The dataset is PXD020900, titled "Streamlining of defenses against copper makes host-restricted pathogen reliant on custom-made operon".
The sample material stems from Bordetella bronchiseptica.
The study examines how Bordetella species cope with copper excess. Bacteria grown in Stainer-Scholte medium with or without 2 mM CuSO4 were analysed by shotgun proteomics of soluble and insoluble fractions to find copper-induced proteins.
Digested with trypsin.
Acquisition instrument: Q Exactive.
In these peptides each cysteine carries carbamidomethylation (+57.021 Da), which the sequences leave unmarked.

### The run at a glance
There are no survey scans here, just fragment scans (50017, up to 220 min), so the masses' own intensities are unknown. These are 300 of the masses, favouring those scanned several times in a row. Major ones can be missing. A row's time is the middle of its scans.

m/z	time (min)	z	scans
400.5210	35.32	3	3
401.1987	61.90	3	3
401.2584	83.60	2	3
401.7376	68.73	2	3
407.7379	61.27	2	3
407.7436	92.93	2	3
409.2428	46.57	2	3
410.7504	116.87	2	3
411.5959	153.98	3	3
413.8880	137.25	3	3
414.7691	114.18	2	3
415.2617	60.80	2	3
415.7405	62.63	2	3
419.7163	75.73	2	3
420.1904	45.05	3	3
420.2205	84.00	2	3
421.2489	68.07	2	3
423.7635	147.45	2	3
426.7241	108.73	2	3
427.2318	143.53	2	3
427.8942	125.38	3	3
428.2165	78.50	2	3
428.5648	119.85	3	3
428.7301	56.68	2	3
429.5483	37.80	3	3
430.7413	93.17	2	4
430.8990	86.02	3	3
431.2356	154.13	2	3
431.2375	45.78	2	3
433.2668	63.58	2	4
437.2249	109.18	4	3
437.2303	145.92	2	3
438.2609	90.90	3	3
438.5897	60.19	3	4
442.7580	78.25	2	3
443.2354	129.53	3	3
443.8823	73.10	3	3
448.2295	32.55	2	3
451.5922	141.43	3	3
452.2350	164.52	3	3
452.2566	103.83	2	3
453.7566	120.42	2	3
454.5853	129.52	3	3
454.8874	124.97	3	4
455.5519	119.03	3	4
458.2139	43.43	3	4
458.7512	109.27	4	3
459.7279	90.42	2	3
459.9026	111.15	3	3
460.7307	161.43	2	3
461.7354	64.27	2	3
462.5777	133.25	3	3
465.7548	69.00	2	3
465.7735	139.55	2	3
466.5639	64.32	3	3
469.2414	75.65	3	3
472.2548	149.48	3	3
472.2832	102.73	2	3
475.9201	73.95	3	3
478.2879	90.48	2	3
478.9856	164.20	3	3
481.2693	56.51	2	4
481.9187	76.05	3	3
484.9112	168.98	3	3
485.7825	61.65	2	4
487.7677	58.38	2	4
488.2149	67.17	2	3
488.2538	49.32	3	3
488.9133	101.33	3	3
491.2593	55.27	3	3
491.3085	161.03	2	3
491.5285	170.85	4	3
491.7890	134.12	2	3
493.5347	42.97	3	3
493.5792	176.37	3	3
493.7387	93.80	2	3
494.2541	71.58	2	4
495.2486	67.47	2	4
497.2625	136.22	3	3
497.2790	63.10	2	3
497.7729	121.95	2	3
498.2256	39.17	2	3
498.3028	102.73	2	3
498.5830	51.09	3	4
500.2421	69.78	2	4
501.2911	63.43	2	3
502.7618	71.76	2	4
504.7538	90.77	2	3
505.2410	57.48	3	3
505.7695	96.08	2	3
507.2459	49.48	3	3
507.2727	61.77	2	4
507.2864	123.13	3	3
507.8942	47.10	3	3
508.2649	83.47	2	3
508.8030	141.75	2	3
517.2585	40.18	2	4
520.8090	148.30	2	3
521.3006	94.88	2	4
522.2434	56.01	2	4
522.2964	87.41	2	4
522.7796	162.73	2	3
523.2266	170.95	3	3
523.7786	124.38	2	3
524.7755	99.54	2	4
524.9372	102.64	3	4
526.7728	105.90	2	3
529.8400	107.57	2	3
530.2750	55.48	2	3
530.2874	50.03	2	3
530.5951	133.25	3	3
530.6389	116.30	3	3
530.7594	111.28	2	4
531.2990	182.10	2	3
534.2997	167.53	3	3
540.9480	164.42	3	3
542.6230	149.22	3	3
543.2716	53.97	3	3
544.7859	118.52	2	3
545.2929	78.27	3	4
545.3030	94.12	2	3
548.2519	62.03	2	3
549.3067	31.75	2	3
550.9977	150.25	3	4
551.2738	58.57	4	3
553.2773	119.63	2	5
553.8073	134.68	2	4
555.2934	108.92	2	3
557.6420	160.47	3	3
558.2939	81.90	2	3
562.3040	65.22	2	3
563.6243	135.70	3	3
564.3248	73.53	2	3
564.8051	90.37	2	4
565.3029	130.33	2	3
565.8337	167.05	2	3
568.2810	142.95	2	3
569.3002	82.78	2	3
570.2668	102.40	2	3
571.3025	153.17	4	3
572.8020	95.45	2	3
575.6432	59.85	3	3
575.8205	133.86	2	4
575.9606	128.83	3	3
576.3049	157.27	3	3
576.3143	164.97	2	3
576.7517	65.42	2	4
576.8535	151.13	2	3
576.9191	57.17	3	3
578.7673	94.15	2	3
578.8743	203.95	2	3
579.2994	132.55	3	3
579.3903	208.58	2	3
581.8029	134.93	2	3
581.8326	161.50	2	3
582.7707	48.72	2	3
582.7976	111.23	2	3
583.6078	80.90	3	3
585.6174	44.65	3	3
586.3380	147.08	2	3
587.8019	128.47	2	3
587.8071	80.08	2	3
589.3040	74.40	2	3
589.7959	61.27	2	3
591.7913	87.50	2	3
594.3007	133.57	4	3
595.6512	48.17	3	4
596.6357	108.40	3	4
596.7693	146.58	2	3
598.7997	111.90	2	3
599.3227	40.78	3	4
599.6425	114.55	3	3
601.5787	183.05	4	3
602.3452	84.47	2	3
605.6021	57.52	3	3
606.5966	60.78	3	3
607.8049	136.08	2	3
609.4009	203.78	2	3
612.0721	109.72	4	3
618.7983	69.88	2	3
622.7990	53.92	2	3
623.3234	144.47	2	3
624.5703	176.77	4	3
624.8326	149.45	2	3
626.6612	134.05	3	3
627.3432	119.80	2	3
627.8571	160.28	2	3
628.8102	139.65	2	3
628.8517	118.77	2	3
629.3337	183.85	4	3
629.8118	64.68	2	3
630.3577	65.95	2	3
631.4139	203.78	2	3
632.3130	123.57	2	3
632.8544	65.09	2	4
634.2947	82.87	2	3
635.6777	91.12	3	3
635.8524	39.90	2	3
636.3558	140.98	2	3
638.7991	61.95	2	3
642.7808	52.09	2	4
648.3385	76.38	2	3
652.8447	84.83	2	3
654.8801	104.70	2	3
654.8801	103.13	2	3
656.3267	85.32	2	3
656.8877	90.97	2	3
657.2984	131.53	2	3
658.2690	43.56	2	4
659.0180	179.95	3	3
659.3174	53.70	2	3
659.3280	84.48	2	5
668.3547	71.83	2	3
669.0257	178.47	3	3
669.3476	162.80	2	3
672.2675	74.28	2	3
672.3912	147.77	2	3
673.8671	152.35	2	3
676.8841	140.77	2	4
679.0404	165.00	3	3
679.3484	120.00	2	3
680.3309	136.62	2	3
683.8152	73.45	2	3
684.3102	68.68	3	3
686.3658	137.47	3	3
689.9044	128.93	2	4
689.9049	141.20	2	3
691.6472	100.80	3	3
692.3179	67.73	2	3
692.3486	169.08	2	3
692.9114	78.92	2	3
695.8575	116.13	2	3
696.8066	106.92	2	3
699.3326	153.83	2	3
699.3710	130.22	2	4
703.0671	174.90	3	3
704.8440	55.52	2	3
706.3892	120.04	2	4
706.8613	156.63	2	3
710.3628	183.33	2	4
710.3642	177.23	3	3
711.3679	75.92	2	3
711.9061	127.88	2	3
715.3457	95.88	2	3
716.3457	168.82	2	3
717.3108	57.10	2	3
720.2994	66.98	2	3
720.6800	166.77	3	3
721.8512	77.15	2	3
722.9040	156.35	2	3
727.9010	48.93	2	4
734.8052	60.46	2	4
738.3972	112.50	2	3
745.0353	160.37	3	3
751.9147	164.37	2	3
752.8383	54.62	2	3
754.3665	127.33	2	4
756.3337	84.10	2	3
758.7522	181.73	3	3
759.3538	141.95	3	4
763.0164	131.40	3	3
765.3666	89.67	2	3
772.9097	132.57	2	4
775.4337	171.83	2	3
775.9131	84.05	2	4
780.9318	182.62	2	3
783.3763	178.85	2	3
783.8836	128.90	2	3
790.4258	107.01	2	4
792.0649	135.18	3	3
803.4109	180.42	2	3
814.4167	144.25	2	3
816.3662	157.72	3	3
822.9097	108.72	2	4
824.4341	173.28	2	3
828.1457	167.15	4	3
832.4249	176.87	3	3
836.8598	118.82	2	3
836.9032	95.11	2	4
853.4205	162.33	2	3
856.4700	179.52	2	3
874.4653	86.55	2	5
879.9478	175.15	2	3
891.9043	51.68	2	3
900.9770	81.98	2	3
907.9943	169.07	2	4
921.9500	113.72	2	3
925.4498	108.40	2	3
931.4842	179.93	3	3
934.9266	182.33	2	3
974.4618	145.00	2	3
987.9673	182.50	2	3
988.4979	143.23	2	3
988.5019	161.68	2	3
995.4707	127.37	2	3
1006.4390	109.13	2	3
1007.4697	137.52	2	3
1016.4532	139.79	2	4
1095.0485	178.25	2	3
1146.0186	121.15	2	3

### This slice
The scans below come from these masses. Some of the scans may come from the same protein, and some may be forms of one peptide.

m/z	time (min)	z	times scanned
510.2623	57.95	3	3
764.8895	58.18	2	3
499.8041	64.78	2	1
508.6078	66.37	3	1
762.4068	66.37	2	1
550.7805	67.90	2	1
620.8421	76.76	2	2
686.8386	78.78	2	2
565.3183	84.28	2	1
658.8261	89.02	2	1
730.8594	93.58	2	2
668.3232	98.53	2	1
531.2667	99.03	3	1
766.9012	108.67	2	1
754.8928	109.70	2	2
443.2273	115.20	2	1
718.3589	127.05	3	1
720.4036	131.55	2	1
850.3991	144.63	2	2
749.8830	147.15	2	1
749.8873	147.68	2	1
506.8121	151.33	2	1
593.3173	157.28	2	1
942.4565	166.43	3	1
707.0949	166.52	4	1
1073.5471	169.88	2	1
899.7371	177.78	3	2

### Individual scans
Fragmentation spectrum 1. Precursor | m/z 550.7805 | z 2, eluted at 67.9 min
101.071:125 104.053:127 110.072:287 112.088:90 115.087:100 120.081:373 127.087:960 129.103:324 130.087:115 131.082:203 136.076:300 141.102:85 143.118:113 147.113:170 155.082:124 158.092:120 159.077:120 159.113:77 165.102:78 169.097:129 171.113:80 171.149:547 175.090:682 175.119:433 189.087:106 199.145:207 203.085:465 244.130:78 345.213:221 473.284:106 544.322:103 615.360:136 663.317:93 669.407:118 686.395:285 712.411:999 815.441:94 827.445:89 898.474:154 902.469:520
Explained peaks: 175.119 y_1 | 544.322 y_4 | 615.360 y_5 | 712.411 y_6 | 827.445 y_7 | 898.474 y_8 | 203.085 b_2 | 158.092 y_1-NH3 | 175.090 a_2 | 101.071 imm Q | 104.053 imm M | 112.088 imm R-NH3
Possible sequences:
1. AMADPALQQR [firm]
Looks chimeric with: VVSEGGVAAGVR, charge 2, m/z 550.81; its peaks: 199.145 b_2 | 473.284 y_5 | 686.395 y_8 | 815.441 y_9 | 902.469 y_10

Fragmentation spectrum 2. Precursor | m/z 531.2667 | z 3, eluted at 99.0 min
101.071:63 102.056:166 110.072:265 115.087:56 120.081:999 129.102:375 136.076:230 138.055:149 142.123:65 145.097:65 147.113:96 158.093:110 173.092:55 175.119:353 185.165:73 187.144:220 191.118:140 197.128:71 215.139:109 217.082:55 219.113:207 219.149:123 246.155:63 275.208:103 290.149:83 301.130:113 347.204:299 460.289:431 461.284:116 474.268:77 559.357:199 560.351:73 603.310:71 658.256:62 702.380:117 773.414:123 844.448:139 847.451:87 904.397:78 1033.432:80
Explained peaks: 175.119 y_1 | 246.155 y_2 | 347.204 y_3 | 460.289 y_4 | 559.357 y_5 | 904.397 b_8 | 1033.432 b_9 | 158.093 y_1-NH3 | 219.149 a_2 | 145.097 int TA-CO | 173.092 int TA | 187.144 int IT-CO | 197.128 int IT-H2O | 215.139 int IT | 301.130 int YH | 102.056 imm E | 110.072 imm H | 120.081 imm F | 136.076 imm Y
Possible sequences:
1. FVYHGANDEVITAR [good]

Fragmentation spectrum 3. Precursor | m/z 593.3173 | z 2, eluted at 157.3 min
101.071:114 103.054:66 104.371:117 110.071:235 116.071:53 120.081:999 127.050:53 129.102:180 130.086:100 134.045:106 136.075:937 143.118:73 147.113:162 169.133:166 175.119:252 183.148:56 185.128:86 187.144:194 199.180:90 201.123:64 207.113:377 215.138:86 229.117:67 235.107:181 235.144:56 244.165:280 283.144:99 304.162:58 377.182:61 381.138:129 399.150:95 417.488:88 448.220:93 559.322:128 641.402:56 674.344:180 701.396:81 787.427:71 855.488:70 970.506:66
Explained peaks: 147.113 y_1 | 244.165 y_2 | 641.402 y_6 | 235.107 b_2 | 129.102 y_1-H2O | 130.086 y_1-NH3 | 787.427 y_7-NH3 | 207.113 a_2 | 185.128 int AI | 377.182 int YVN | 448.220 int YVNA | 120.081 imm F | 136.075 imm Y
Possible sequences:
1. AYFYVNAIPK [fair]

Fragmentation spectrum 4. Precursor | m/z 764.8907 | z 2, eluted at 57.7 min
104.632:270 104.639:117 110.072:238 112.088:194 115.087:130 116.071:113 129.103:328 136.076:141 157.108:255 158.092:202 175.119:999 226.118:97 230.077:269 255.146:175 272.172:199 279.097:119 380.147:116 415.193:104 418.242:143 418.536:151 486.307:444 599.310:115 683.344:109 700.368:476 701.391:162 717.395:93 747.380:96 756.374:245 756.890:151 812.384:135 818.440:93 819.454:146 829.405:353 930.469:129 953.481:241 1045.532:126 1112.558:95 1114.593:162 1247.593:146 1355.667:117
Explained peaks: 175.119 y_1 | 930.469 y_9 | 1114.593 y_11 | 415.193 b_3 | 599.310 b_5 | 700.368 b_6 | 829.405 b_7 | 157.108 y_1-H2O | 158.092 y_1-NH3 | 1355.667 y_13-NH3 | 683.344 b_6-NH3 | 812.384 b_7-NH3 | 756.374 precursor-NH3++ | 112.088 imm R-NH3
Possible sequences:
1. REEAITEPGSNAVR [good]

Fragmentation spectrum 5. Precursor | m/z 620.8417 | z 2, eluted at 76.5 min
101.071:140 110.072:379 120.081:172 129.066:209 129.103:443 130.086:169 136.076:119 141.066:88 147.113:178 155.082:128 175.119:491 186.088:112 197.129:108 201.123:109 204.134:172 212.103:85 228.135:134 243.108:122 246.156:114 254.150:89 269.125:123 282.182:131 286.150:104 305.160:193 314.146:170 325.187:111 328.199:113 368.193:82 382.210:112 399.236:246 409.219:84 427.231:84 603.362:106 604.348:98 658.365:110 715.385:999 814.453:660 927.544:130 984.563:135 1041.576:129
Explained peaks: 175.119 y_1 | 246.156 y_2 | 658.365 y_6 | 715.385 y_7 | 814.453 y_8 | 927.544 y_9 | 984.563 y_10 | 1041.576 y_11 | 129.066 b_2 | 314.146 b_5 | 427.231 b_6 | 328.199 y_3-NH3 | 399.236 y_4-NH3 | 409.219 b_6-H2O | 101.071 a_2 | 286.150 a_5 | 186.088 int GAG | 228.135 int GGL | 243.108 int NQ
Possible sequences:
1. AGAGGLVGNQAVAR [firm]

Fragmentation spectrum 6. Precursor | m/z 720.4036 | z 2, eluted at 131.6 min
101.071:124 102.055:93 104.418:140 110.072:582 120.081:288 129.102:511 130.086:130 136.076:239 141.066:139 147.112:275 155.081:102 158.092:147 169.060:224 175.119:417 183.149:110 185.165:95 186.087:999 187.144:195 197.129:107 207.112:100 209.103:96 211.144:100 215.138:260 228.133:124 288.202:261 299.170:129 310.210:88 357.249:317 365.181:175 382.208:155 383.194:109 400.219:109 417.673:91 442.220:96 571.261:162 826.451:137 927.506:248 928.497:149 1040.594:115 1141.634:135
Explained peaks: 147.112 y_1 | 357.249 y_3 | 826.451 y_8 | 927.506 y_9 | 1040.594 y_10 | 1141.634 y_11 | 186.087 b_2 | 299.170 b_3 | 400.219 b_4 | 129.102 y_1-H2O | 130.086 y_1-NH3 | 169.060 b_2-NH3 | 382.208 b_4-H2O | 383.194 b_4-NH3 | 928.497 b_10-H2O | 158.092 a_2 | 183.149 int PL-CO | 187.144 int LT-CO | 197.129 int LT-H2O | 209.103 int AH | 211.144 int PL | 215.138 int LT | 228.133 int NL | 110.072 imm H | 120.081 imm F
Possible sequences:
1. ANLTLTGGFAHPLK [firm]

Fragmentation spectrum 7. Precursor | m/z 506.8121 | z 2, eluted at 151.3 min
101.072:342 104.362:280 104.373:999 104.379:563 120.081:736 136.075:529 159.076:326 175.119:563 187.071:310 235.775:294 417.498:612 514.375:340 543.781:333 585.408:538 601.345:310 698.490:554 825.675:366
Explained peaks: 175.119 y_1 | 514.375 y_4 | 585.408 y_5 | 698.490 y_6 | 187.071 b_2 | 159.076 a_2 | 101.072 imm Q
Possible sequences:
1. GEQIALLIR [firm]

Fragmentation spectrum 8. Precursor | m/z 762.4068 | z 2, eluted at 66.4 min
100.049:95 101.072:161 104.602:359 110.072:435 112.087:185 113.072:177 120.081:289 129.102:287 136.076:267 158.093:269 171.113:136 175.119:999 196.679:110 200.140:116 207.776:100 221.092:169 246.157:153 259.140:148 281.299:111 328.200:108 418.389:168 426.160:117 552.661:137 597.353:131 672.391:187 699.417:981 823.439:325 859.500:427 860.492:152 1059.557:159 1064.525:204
Explained peaks: 175.119 y_1 | 823.439 y_7 | 221.092 b_2 | 1064.525 b_9 | 158.093 y_1-NH3 | 259.140 y_2-NH3 | 1059.557 y_9-NH3 | 171.113 int GL | 110.072 imm H | 112.087 imm R-NH3 | 136.076 imm Y
Possible sequences:
1. YGLNPRPEHIATR [good]

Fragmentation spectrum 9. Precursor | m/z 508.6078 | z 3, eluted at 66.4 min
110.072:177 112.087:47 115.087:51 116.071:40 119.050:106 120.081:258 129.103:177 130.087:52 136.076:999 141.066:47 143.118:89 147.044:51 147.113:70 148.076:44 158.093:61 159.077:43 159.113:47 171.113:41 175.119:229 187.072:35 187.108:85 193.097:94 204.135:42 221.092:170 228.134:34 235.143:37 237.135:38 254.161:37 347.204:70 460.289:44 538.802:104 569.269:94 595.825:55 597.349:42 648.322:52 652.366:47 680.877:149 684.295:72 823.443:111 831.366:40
The same neutral mass as scan 8, in a different charge state and at about the same time. The peaks in common include that scan's b_2, y_1 and y_7.
Explained peaks: 175.119 y_1 | 347.204 y_3 | 460.289 y_4 | 597.349 y_5 | 823.443 y_7 | 538.802 y_9++ | 595.825 y_10++ | 652.366 y_11++ | 680.877 y_12++ | 221.092 b_2 | 158.093 y_1-NH3 | 193.097 a_2 | 143.118 int GL-CO | 171.113 int GL | 228.134 int LN | 254.161 int PR | 110.072 imm H | 112.087 imm R-NH3 | 136.076 imm Y
Possible sequences:
1. YGLNPRPEHIATR [firm]

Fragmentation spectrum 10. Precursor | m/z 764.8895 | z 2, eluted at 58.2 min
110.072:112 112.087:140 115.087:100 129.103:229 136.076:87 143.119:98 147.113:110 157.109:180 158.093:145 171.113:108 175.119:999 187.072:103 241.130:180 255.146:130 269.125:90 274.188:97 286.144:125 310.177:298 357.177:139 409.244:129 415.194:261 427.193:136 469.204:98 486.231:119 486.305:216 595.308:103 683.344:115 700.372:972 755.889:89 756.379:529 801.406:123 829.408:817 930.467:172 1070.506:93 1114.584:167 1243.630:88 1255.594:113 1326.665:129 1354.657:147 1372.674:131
The same precursor as scan 4. Shared peaks include that scan's b_3, b_7, y_1, y_9 and y_11.
Explained peaks: 175.119 y_1 | 274.188 y_2 | 930.467 y_9 | 1114.584 y_11 | 1243.630 y_12 | 1372.674 y_13 | 415.194 b_3 | 486.231 b_4 | 829.408 b_7 | 1070.506 b_10 | 1255.594 b_12 | 1354.657 b_13 | 157.109 y_1-H2O | 158.093 y_1-NH3 | 269.125 b_2-NH3 | 469.204 b_4-NH3 | 683.344 b_6-NH3 | 801.406 a_7 | 1326.665 a_13 | 755.889 precursor-H2O++ | 756.379 precursor-NH3++ | 143.119 int AV-CO | 171.113 int AV | 427.193 int PGSNA | 112.087 imm R-NH3
Possible sequences:
1. REEAITEPGSNAVR [firm]

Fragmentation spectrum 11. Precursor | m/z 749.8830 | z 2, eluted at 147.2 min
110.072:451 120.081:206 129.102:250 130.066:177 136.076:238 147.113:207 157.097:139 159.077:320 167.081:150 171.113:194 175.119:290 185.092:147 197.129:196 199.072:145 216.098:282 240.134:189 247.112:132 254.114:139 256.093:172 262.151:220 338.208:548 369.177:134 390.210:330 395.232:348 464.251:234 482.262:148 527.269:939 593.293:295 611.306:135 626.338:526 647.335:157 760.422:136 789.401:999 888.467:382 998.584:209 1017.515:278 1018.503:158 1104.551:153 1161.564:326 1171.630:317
Explained peaks: 175.119 y_1 | 262.151 y_2 | 390.210 y_3 | 527.269 y_4 | 626.338 y_5 | 789.401 y_6 | 888.467 y_7 | 1017.515 y_8 | 1104.551 y_9 | 1161.564 y_10 | 338.208 b_3 | 395.232 b_4 | 482.262 b_5 | 611.306 b_6 | 464.251 b_5-H2O | 593.293 b_6-H2O | 197.129 a_2 | 171.113 int LG | 110.072 imm H | 136.076 imm Y
Possible sequences:
1. [Gln->pyro-Glu]-QILGSEVYVHQSR [firm]
Looks chimeric with: AGSLPNSLLTQDGVK, charge 2, m/z 750.41; its peaks: 147.113 y_1 | 216.098 b_3 | 647.335 y_6 | 760.422 y_7 | 1171.630 y_11

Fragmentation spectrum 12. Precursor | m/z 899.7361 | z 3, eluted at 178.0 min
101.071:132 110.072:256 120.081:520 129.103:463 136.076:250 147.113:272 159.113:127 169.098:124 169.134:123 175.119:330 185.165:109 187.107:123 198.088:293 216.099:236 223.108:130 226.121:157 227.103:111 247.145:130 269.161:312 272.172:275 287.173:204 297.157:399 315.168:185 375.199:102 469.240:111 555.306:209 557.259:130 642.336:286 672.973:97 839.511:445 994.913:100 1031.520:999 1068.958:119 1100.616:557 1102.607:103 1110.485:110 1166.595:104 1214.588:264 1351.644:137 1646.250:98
Explained peaks: 175.119 y_1 | 272.172 y_2 | 555.306 y_4 | 642.336 y_5 | 1214.588 y_11 | 1351.644 y_12 | 994.913 y_17++ | 216.099 b_3 | 315.168 b_4 | 198.088 b_3-H2O | 297.157 b_4-H2O | 101.071 a_2 | 287.173 a_4 | 110.072 imm H | 120.081 imm F
Possible sequences:
1. AGSVVFFDCNTM[Oxidation]HGSNSNISPWPR at M+1 [fair]
2. AGSVVFFDCN[Deamidated]TM[Oxidation]HGSNSNISPWPR [speculative]

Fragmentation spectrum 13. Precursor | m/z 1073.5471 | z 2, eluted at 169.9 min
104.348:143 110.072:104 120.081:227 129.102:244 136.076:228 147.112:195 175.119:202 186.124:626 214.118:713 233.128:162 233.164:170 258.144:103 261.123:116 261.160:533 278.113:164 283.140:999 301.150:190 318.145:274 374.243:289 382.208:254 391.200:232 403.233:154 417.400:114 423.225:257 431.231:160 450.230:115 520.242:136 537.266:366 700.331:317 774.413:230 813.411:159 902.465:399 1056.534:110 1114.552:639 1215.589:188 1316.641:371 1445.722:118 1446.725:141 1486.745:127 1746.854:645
Explained peaks: 175.119 y_1 | 450.230 y_4 | 774.413 y_7 | 902.465 y_8 | 1114.552 y_10 | 1215.589 y_11 | 1316.641 y_12 | 1486.745 y_14 | 1746.854 y_16 | 214.118 b_2 | 301.150 b_3 | 283.140 b_3-H2O | 382.208 b_4-H2O | 700.331 b_7-NH3 | 813.411 b_8-NH3 | 186.124 a_2 | 233.128 int PY-CO | 261.123 int PY | 318.145 int PYG | 431.231 int PYGI | 136.076 imm Y
Possible sequences:
1. NVSVPYGITTPDQPNISSTR [firm]

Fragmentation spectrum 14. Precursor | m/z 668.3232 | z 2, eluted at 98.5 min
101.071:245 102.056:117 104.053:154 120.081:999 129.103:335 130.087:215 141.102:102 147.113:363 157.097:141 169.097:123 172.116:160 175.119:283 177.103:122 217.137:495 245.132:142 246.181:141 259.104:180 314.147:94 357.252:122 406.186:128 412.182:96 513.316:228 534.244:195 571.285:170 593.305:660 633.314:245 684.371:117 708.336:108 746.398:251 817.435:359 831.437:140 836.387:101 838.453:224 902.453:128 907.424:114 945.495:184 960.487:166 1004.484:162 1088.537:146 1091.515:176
Explained peaks: 175.119 y_1 | 593.305 y_5 | 708.336 y_6 | 836.387 y_7 | 907.424 y_8 | 1004.484 y_9 | 1091.515 y_10 | 245.132 b_2 | 217.137 a_2 | 412.182 int PAQD | 101.071 imm Q | 104.053 imm M
Possible sequences:
1. MISPAQDPYASR [firm]
Looks chimeric with: VAREDLFEQVK, charge 2, m/z 667.36; its peaks: 147.113 y_1 | 246.181 y_2 | 571.285 b_5 | 684.371 b_6 | 831.437 b_7 | 960.487 b_8 | 1088.537 b_9

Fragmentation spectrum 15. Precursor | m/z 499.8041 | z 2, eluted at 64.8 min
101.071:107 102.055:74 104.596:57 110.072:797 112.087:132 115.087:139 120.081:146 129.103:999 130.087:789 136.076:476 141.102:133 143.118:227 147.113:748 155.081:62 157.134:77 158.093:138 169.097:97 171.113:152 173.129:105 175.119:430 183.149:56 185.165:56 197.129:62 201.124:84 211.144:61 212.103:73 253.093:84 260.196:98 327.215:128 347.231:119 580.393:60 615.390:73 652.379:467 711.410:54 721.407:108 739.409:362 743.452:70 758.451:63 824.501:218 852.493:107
Explained peaks: 147.113 y_1 | 260.196 y_2 | 347.231 y_3 | 171.113 b_2 | 327.215 b_3 | 652.379 b_6 | 739.409 b_7 | 852.493 b_8 | 129.103 y_1-H2O | 130.087 y_1-NH3 | 721.407 b_7-H2O | 143.118 a_2 | 711.410 a_7 | 824.501 a_8 | 112.087 imm R-NH3
Possible sequences:
1. AVRPLDSLK [firm]

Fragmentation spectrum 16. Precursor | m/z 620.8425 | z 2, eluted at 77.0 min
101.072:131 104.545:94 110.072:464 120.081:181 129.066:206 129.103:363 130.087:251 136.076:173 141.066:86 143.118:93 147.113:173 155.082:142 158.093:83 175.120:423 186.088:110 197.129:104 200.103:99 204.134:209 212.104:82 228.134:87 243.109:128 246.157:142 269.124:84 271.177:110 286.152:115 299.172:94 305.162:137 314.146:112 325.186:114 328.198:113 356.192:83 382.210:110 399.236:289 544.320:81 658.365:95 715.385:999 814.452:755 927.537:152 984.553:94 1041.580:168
The same precursor as scan 5. Recurring here: scan 5's y_1, y_2, y_6, y_7, y_8, y_9, y_10 and y_11.
Explained peaks: 175.120 y_1 | 246.157 y_2 | 544.320 y_5 | 658.365 y_6 | 715.385 y_7 | 814.452 y_8 | 927.537 y_9 | 984.553 y_10 | 1041.580 y_11 | 129.066 b_2 | 200.103 b_3 | 314.146 b_5 | 158.093 y_1-NH3 | 328.198 y_3-NH3 | 399.236 y_4-NH3 | 101.072 a_2 | 286.152 a_5 | 186.088 int GAG | 228.134 int GGL | 243.109 int NQ | 299.172 int QAV
Possible sequences:
1. AGAGGLVGNQAVAR [firm]

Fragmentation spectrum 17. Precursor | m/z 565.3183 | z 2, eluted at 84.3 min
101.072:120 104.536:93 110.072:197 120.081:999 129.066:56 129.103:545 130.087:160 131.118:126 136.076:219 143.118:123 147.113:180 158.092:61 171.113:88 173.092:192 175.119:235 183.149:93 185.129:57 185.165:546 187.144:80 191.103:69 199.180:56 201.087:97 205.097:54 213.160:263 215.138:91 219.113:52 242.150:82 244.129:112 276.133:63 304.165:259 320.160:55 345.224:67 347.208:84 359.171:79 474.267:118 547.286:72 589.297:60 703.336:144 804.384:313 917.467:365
Explained peaks: 175.119 y_1 | 345.224 y_3 | 474.267 y_4 | 589.297 y_5 | 703.336 y_6 | 804.384 y_7 | 917.467 y_8 | 213.160 b_2 | 158.092 y_1-NH3 | 185.165 a_2
Possible sequences:
1. VIITNDEAVR [good]

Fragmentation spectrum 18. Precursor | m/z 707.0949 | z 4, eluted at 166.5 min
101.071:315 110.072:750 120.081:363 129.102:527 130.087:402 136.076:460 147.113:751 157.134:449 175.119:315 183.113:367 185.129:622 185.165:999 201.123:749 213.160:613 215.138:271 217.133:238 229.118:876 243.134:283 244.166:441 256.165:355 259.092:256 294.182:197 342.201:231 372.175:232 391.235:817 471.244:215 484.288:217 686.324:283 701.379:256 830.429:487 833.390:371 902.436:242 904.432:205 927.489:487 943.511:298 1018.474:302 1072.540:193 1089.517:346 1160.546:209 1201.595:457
Explained peaks: 147.113 y_1 | 294.182 y_2 | 391.235 y_3 | 229.118 b_2 | 342.201 b_3 | 129.102 y_1-H2O | 130.087 y_1-NH3 | 201.123 a_2 | 101.071 imm Q | 110.072 imm H | 120.081 imm F | 136.076 imm Y
Possible sequences:
1. LDLGPDQAHIYSGQANAHFEQAAPFK [tentative]
Looks chimeric with: VLEEIEEITNPK, charge 2, m/z 707.38; its peaks: 213.160 b_2 | 244.166 y_2 | 471.244 b_4 | 701.379 y_6 | 830.429 y_7 | 943.511 y_8 | 1201.595 y_10

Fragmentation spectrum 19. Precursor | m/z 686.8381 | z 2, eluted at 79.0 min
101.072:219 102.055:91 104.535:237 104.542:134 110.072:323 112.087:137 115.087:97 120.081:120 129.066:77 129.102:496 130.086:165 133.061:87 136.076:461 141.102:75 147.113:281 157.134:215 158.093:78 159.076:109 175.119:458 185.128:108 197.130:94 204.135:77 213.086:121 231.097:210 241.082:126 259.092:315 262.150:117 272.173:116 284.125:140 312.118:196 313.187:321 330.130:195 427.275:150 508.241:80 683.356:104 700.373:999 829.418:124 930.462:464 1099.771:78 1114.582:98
Against scan 10, the neutral mass is about 156.10 Da lighter. The peaks in common include scan 10's y_1, y_9 and y_11. Shifted by that mass: scan 10's b_3 to 259.092 (b_2 here), b_4 to 330.130 (b_3 here).
Explained peaks: 175.119 y_1 | 700.373 y_7 | 829.418 y_8 | 930.462 y_9 | 1114.582 y_11 | 259.092 b_2 | 330.130 b_3 | 158.093 y_1-NH3 | 241.082 b_2-H2O | 312.118 b_3-H2O | 102.055 a_1 | 231.097 a_2 | 157.134 int AI-CO | 185.128 int AI | 284.125 int EPG | 112.087 imm R-NH3
Possible sequences:
1. EEAITEPGSNAVR [firm]

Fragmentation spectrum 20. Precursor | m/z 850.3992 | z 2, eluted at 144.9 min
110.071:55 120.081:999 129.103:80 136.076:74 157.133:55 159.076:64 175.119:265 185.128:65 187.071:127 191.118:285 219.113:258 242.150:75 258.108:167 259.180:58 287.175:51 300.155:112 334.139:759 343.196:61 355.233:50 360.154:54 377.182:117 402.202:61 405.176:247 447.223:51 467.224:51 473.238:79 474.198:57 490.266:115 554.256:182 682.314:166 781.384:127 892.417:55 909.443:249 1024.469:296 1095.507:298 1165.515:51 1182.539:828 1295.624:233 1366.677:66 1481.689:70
Explained peaks: 175.119 y_1 | 467.224 y_3 | 554.256 y_4 | 682.314 y_5 | 781.384 y_6 | 909.443 y_7 | 1024.469 y_8 | 1095.507 y_9 | 1182.539 y_10 | 1295.624 y_11 | 1481.689 y_13 | 219.113 b_2 | 334.139 b_3 | 405.176 b_4 | 892.417 y_7-NH3 | 1165.515 y_10-NH3 | 191.118 a_2 | 377.182 a_4 | 157.133 int AL-CO | 159.076 int SA | 185.128 int AL | 187.071 int AD | 258.108 int ADA | 300.155 int DAL | 343.196 int ALSA | 120.081 imm F | 136.076 imm Y
Possible sequences:
1. FADALSADQVQSYER [firm]

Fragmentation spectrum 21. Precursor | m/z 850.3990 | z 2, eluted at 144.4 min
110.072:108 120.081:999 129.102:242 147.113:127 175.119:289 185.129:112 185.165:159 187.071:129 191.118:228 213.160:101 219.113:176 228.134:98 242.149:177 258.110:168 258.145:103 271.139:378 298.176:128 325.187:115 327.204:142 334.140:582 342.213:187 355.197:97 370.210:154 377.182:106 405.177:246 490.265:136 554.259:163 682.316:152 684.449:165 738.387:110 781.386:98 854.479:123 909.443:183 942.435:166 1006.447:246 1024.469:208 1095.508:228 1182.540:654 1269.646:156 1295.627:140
The same precursor as scan 20. The peaks in common include that scan's y_4, y_5, y_6, y_7, y_8, y_9, y_10 and y_11.
Explained peaks: 175.119 y_1 | 554.259 y_4 | 682.316 y_5 | 781.386 y_6 | 909.443 y_7 | 1024.469 y_8 | 1095.508 y_9 | 1182.540 y_10 | 1295.627 y_11 | 219.113 b_2 | 334.140 b_3 | 405.177 b_4 | 191.118 a_2 | 377.182 a_4 | 185.129 int AL | 187.071 int AD | 228.134 int QV | 258.110 int ADA | 120.081 imm F
Possible sequences:
1. FADALSADQVQSYER [firm]

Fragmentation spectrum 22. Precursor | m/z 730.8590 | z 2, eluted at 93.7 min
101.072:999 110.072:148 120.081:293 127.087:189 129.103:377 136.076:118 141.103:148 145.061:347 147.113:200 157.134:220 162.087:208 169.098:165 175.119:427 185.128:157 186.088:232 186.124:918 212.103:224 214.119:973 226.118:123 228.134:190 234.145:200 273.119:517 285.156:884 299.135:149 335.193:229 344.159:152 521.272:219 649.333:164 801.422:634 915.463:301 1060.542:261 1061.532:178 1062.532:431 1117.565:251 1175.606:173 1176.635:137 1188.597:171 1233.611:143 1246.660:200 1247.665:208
Explained peaks: 147.113 y_1 | 234.145 y_2 | 335.193 y_3 | 521.272 y_4 | 649.333 y_5 | 1060.542 y_9 | 1117.565 y_10 | 1188.597 y_11 | 145.061 b_2 | 273.119 b_3 | 344.159 b_4 | 129.103 y_1-H2O | 226.118 int AGP | 299.135 int PNS | 101.072 imm Q
Possible sequences:
1. SGQAGPNSIQWTSK [firm]

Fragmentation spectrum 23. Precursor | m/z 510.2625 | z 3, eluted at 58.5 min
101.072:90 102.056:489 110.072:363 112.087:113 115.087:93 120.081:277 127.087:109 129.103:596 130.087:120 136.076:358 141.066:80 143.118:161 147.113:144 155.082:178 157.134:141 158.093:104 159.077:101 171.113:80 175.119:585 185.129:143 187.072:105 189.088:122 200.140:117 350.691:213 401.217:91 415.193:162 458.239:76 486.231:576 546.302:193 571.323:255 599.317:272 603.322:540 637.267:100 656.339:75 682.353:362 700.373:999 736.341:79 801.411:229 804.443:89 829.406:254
The same neutral mass as scan 4, in a different charge state. Shared peaks include that scan's b_3, b_5, b_6, b_7 and y_1.
Explained peaks: 175.119 y_1 | 546.302 y_5 | 603.322 y_6 | 415.193 b_3 | 486.231 b_4 | 599.317 b_5 | 700.373 b_6 | 350.691 b_6++ | 829.406 b_7 | 158.093 y_1-NH3 | 682.353 b_6-H2O | 458.239 a_4 | 571.323 a_5 | 801.411 a_7 | 127.087 int PG-CO | 143.118 int AV-CO | 155.082 int PG | 157.134 int AI-CO | 171.113 int AV | 185.129 int AI | 102.056 imm E | 112.087 imm R-NH3
Possible sequences:
1. REEAITEPGSNAVR [firm]

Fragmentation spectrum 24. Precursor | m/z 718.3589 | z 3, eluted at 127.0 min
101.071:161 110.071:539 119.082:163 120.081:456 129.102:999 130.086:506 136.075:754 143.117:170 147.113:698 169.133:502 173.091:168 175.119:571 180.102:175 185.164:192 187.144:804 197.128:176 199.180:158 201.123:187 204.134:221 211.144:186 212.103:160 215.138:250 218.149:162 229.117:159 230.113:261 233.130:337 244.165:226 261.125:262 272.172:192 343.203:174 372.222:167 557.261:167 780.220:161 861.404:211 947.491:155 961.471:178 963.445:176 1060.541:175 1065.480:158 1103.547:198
Explained peaks: none
Possible sequences: unidentified

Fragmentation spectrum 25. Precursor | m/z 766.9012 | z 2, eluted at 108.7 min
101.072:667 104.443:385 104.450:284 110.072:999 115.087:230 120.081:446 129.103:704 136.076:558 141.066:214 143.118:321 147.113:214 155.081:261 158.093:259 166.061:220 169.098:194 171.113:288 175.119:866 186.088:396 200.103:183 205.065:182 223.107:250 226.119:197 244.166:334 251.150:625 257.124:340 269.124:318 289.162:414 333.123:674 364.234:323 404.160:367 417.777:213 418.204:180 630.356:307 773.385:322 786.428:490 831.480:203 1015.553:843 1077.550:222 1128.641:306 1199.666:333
Explained peaks: 175.119 y_1 | 289.162 y_2 | 418.204 y_3 | 630.356 y_5 | 1015.553 y_9 | 1128.641 y_10 | 1199.666 y_11 | 205.065 b_2 | 333.123 b_3 | 404.160 b_4 | 158.093 y_1-NH3 | 141.066 b_2-CH4SO | 269.124 b_3-CH4SO | 257.124 int GQA | 101.072 imm Q
Possible sequences:
1. M[Oxidation]GQALGQTVIVENR at M+1 [firm]

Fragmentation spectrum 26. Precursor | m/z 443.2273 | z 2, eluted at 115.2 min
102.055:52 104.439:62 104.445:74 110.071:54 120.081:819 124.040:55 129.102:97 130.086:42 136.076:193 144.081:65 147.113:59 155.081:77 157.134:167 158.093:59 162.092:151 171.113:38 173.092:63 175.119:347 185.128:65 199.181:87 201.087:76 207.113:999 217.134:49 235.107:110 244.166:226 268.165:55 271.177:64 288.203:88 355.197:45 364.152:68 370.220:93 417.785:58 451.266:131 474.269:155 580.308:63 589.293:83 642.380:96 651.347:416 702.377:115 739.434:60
Explained peaks: 175.119 y_1 | 288.203 y_2 | 451.266 y_3 | 580.308 y_4 | 651.347 y_5 | 235.107 b_2 | 158.093 y_1-NH3 | 271.177 y_2-NH3 | 207.113 a_2 | 173.092 int AE-CO | 201.087 int AE | 364.152 int AEY | 102.055 imm E | 120.081 imm F | 136.076 imm Y
Possible sequences:
1. SFAEYLR [firm]

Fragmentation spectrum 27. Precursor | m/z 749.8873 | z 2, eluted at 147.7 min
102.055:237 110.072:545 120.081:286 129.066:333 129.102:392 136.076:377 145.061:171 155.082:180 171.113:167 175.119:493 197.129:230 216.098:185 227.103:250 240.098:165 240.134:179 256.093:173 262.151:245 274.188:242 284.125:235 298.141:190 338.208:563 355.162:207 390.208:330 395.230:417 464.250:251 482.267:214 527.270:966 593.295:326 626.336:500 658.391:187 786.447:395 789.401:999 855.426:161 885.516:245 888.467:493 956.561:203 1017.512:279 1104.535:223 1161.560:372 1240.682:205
The same precursor as scan 11. Recurring here: that scan's y_3, y_4, y_5, y_6, y_7, y_8, y_9 and y_10.
Explained peaks: 175.119 y_1 | 262.151 y_2 | 390.208 y_3 | 527.270 y_4 | 626.336 y_5 | 789.401 y_6 | 888.467 y_7 | 1017.512 y_8 | 1104.535 y_9 | 1161.560 y_10 | 338.208 b_3 | 395.230 b_4 | 482.267 b_5 | 464.250 b_5-H2O | 593.295 b_6-H2O | 855.426 b_8-H2O | 197.129 a_2 | 145.061 int GS | 171.113 int LG | 216.098 int QS | 102.055 imm E | 110.072 imm H | 136.076 imm Y
Possible sequences:
1. [Gln->pyro-Glu]-QILGSEVYVHQSR [firm]

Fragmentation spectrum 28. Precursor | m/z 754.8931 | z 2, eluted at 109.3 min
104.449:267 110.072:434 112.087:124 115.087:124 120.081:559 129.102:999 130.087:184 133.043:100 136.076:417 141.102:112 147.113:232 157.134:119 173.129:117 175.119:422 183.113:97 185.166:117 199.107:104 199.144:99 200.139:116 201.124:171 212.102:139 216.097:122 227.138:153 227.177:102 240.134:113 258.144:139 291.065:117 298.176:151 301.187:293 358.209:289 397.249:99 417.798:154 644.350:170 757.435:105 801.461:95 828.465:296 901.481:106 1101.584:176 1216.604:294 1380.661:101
Explained peaks: none
Possible sequences: unassigned

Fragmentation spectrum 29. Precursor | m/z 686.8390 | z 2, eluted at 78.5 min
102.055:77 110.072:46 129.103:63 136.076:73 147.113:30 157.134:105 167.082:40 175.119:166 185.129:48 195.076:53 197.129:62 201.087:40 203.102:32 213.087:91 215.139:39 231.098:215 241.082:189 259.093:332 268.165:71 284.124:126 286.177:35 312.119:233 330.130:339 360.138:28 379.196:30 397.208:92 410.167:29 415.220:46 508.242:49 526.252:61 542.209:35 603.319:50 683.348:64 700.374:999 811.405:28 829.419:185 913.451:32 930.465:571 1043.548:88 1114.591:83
The same precursor as scan 19. Recurring here: that scan's b_2, b_3, y_1, y_7, y_8, y_9 and y_11.
Explained peaks: 175.119 y_1 | 603.319 y_6 | 700.374 y_7 | 829.419 y_8 | 930.465 y_9 | 1043.548 y_10 | 1114.591 y_11 | 259.093 b_2 | 330.130 b_3 | 683.348 y_7-NH3 | 811.405 y_8-H2O | 241.082 b_2-H2O | 312.119 b_3-H2O | 526.252 b_5-H2O | 102.055 a_1 | 231.098 a_2 | 157.134 int AI-CO | 185.129 int AI | 197.129 int IT-H2O | 201.087 int EA | 215.139 int IT | 268.165 int AIT-H2O | 284.124 int EPG | 286.177 int AIT | 415.220 int EAIT
Possible sequences:
1. EEAITEPGSNAVR [firm]

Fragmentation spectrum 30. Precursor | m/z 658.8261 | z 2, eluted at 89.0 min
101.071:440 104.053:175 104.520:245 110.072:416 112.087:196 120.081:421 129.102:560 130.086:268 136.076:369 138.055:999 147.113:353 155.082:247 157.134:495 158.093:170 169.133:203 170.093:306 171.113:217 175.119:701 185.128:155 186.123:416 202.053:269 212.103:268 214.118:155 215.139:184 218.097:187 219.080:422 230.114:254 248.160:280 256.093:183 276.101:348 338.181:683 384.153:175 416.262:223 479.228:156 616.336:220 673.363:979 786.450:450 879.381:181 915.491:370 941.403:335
Explained peaks: 175.119 y_1 | 416.262 y_4 | 616.336 y_6 | 673.363 y_7 | 786.450 y_8 | 915.491 y_9 | 158.093 y_1-NH3 | 256.093 b_3-H2O | 384.153 b_4-H2O | 101.071 imm Q | 112.087 imm R-NH3
Possible sequences:
1. GDTQELGAEVAAR [firm]

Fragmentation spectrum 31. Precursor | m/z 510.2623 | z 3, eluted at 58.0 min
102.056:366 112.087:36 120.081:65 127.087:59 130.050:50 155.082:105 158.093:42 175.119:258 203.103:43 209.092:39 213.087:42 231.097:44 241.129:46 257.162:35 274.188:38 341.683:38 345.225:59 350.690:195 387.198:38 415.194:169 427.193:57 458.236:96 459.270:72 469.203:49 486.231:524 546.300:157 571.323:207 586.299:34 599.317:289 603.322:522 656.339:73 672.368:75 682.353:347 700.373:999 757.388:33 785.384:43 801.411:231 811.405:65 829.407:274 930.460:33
Same precursor as scan 23. Shared peaks include that scan's b_3, b_4, b_5, b_7, y_1, y_5 and y_6.
Explained peaks: 175.119 y_1 | 274.188 y_2 | 345.225 y_3 | 459.270 y_4 | 546.300 y_5 | 603.322 y_6 | 930.460 y_9 | 415.194 b_3 | 486.231 b_4 | 599.317 b_5 | 829.407 b_7 | 158.093 y_1-NH3 | 257.162 y_2-NH3 | 586.299 y_6-NH3 | 469.203 b_4-NH3 | 682.353 b_6-H2O | 341.683 b_6-H2O++ | 387.198 a_3 | 458.236 a_4 | 571.323 a_5 | 801.411 a_7 | 127.087 int PG-CO | 155.082 int PG | 203.103 int TE-CO | 213.087 int TE-H2O | 231.097 int TE | 427.193 int PGSNA | 102.056 imm E | 112.087 imm R-NH3
Possible sequences:
1. REEAITEPGSNAVR [firm]

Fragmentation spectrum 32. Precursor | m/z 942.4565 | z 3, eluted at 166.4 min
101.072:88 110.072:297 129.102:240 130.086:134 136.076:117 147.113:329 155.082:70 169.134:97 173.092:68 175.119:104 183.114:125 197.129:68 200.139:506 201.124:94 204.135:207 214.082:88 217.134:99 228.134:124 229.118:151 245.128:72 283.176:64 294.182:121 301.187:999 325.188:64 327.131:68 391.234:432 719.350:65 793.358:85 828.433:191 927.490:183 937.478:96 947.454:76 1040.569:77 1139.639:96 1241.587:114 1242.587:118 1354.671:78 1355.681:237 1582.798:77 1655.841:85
Explained peaks: 147.113 y_1 | 294.182 y_2 | 391.234 y_3 | 937.478 y_8 | 1242.587 y_23++ | 229.118 b_2 | 947.454 b_9 | 129.102 y_1-H2O | 130.086 y_1-NH3 | 201.124 a_2 | 101.072 imm Q | 110.072 imm H | 136.076 imm Y
Possible sequences:
1. LDLGPDQAHIYSGQANAHFEQAAPFK [good]

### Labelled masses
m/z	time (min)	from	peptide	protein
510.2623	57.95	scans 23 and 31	REEAITEPGSNAVR	ectD
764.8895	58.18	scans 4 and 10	REEAITEPGSNAVR	ectD
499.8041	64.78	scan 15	AVRPLDSLK	ectD
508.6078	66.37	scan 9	YGLNPRPEHIATR	ectD
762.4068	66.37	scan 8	YGLNPRPEHIATR	ectD
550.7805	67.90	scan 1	AMADPALQQR	Tripartite tricarboxylate transporter family receptor (A0ABR4R776)
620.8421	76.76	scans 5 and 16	AGAGGLVGNQAVAR	Tripartite tricarboxylate transporter family receptor (A0ABR4R776)
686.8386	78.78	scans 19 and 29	EEAITEPGSNAVR	ectD
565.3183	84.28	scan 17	VIITNDEAVR	Abortive infection phage resistance protein (A0A0H3LSZ1)
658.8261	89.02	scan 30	GDTQELGAEVAAR	Abortive infection phage resistance protein (A0A0H3LSZ1)
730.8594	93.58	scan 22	SGQAGPNSIQWTSK	Linear amide C-N hydrolase, choloylglycine hydrolase family protein (A0ABR4RJY2)
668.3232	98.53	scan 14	MISPAQDPYASR	ectD
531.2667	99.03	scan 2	FVYHGANDEVITAR	Linear amide C-N hydrolase, choloylglycine hydrolase family protein (A0ABR4RJY2)
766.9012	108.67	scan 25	M[Oxidation]GQALGQTVIVENR at M+1	Tripartite tricarboxylate transporter family receptor (A0ABR4R776)
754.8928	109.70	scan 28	unassigned	-
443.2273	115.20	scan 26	SFAEYLR	Tripartite tricarboxylate transporter family receptor (A0ABR4R776)
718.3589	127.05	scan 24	unassigned	-
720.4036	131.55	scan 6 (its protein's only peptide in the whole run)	ANLTLTGGFAHPLK	N-acetyltransferase YedL (A0ABR4RAV0) (rests on one peptide)
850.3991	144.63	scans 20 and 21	FADALSADQVQSYER	ectD
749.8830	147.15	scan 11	[Gln->pyro-Glu]-QILGSEVYVHQSR	ectD
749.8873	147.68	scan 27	[Gln->pyro-Glu]-QILGSEVYVHQSR	ectD
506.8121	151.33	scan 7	GEQIALLIR	Abortive infection phage resistance protein (A0A0H3LSZ1)
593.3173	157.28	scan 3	AYFYVNAIPK (uncertain)	Linear amide C-N hydrolase, choloylglycine hydrolase family protein (A0ABR4RJY2), if the peptide is right
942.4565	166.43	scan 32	LDLGPDQAHIYSGQANAHFEQAAPFK	Linear amide C-N hydrolase, choloylglycine hydrolase family protein (A0ABR4RJY2)
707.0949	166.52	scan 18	LDLGPDQAHIYSGQANAHFEQAAPFK (uncertain)	Linear amide C-N hydrolase, choloylglycine hydrolase family protein (A0ABR4RJY2), if the peptide is right
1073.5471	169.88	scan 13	NVSVPYGITTPDQPNISSTR	Linear amide C-N hydrolase, choloylglycine hydrolase family protein (A0ABR4RJY2)
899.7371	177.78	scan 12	AGSVVFFDCNTM[Oxidation]HGSNSNISPWPR at M+1 (uncertain)	ectD

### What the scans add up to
- Scans 1, 5, 16, 25 and 26: 4 peptides of Tripartite tricarboxylate transporter family receptor (L490_0497, A0ABR4R776). These scans cover residues 60-87, 147-153 and 284-293 of its 333 residues.
- Scans 2, 13, 22 and 32: 4 peptides of Linear amide C-N hydrolase, choloylglycine hydrolase family protein (L490_3548, A0ABR4RJY2). These scans cover residues 33-46, 68-81, 265-284 and 326-351 of its 355 residues. Scans 3 and 18 may belong here too.
- Scans 4, 8, 9, 10, 11, 12, 14, 15, 19, 20, 21, 23, 27, 29 and 31: 8 peptides of Ectoine dioxygenase (ectD, Q7WHJ0). These scans cover residues 1-12, 33-47, 81-94, 121-133, 237-260, 279-291 and 296-304 of its 308 residues.
- Scans 7, 17 and 30: 3 peptides of Abortive infection phage resistance protein (BB2490, A0A0H3LSZ1). These scans cover residues 166-187 and 342-351 of its 664 residues.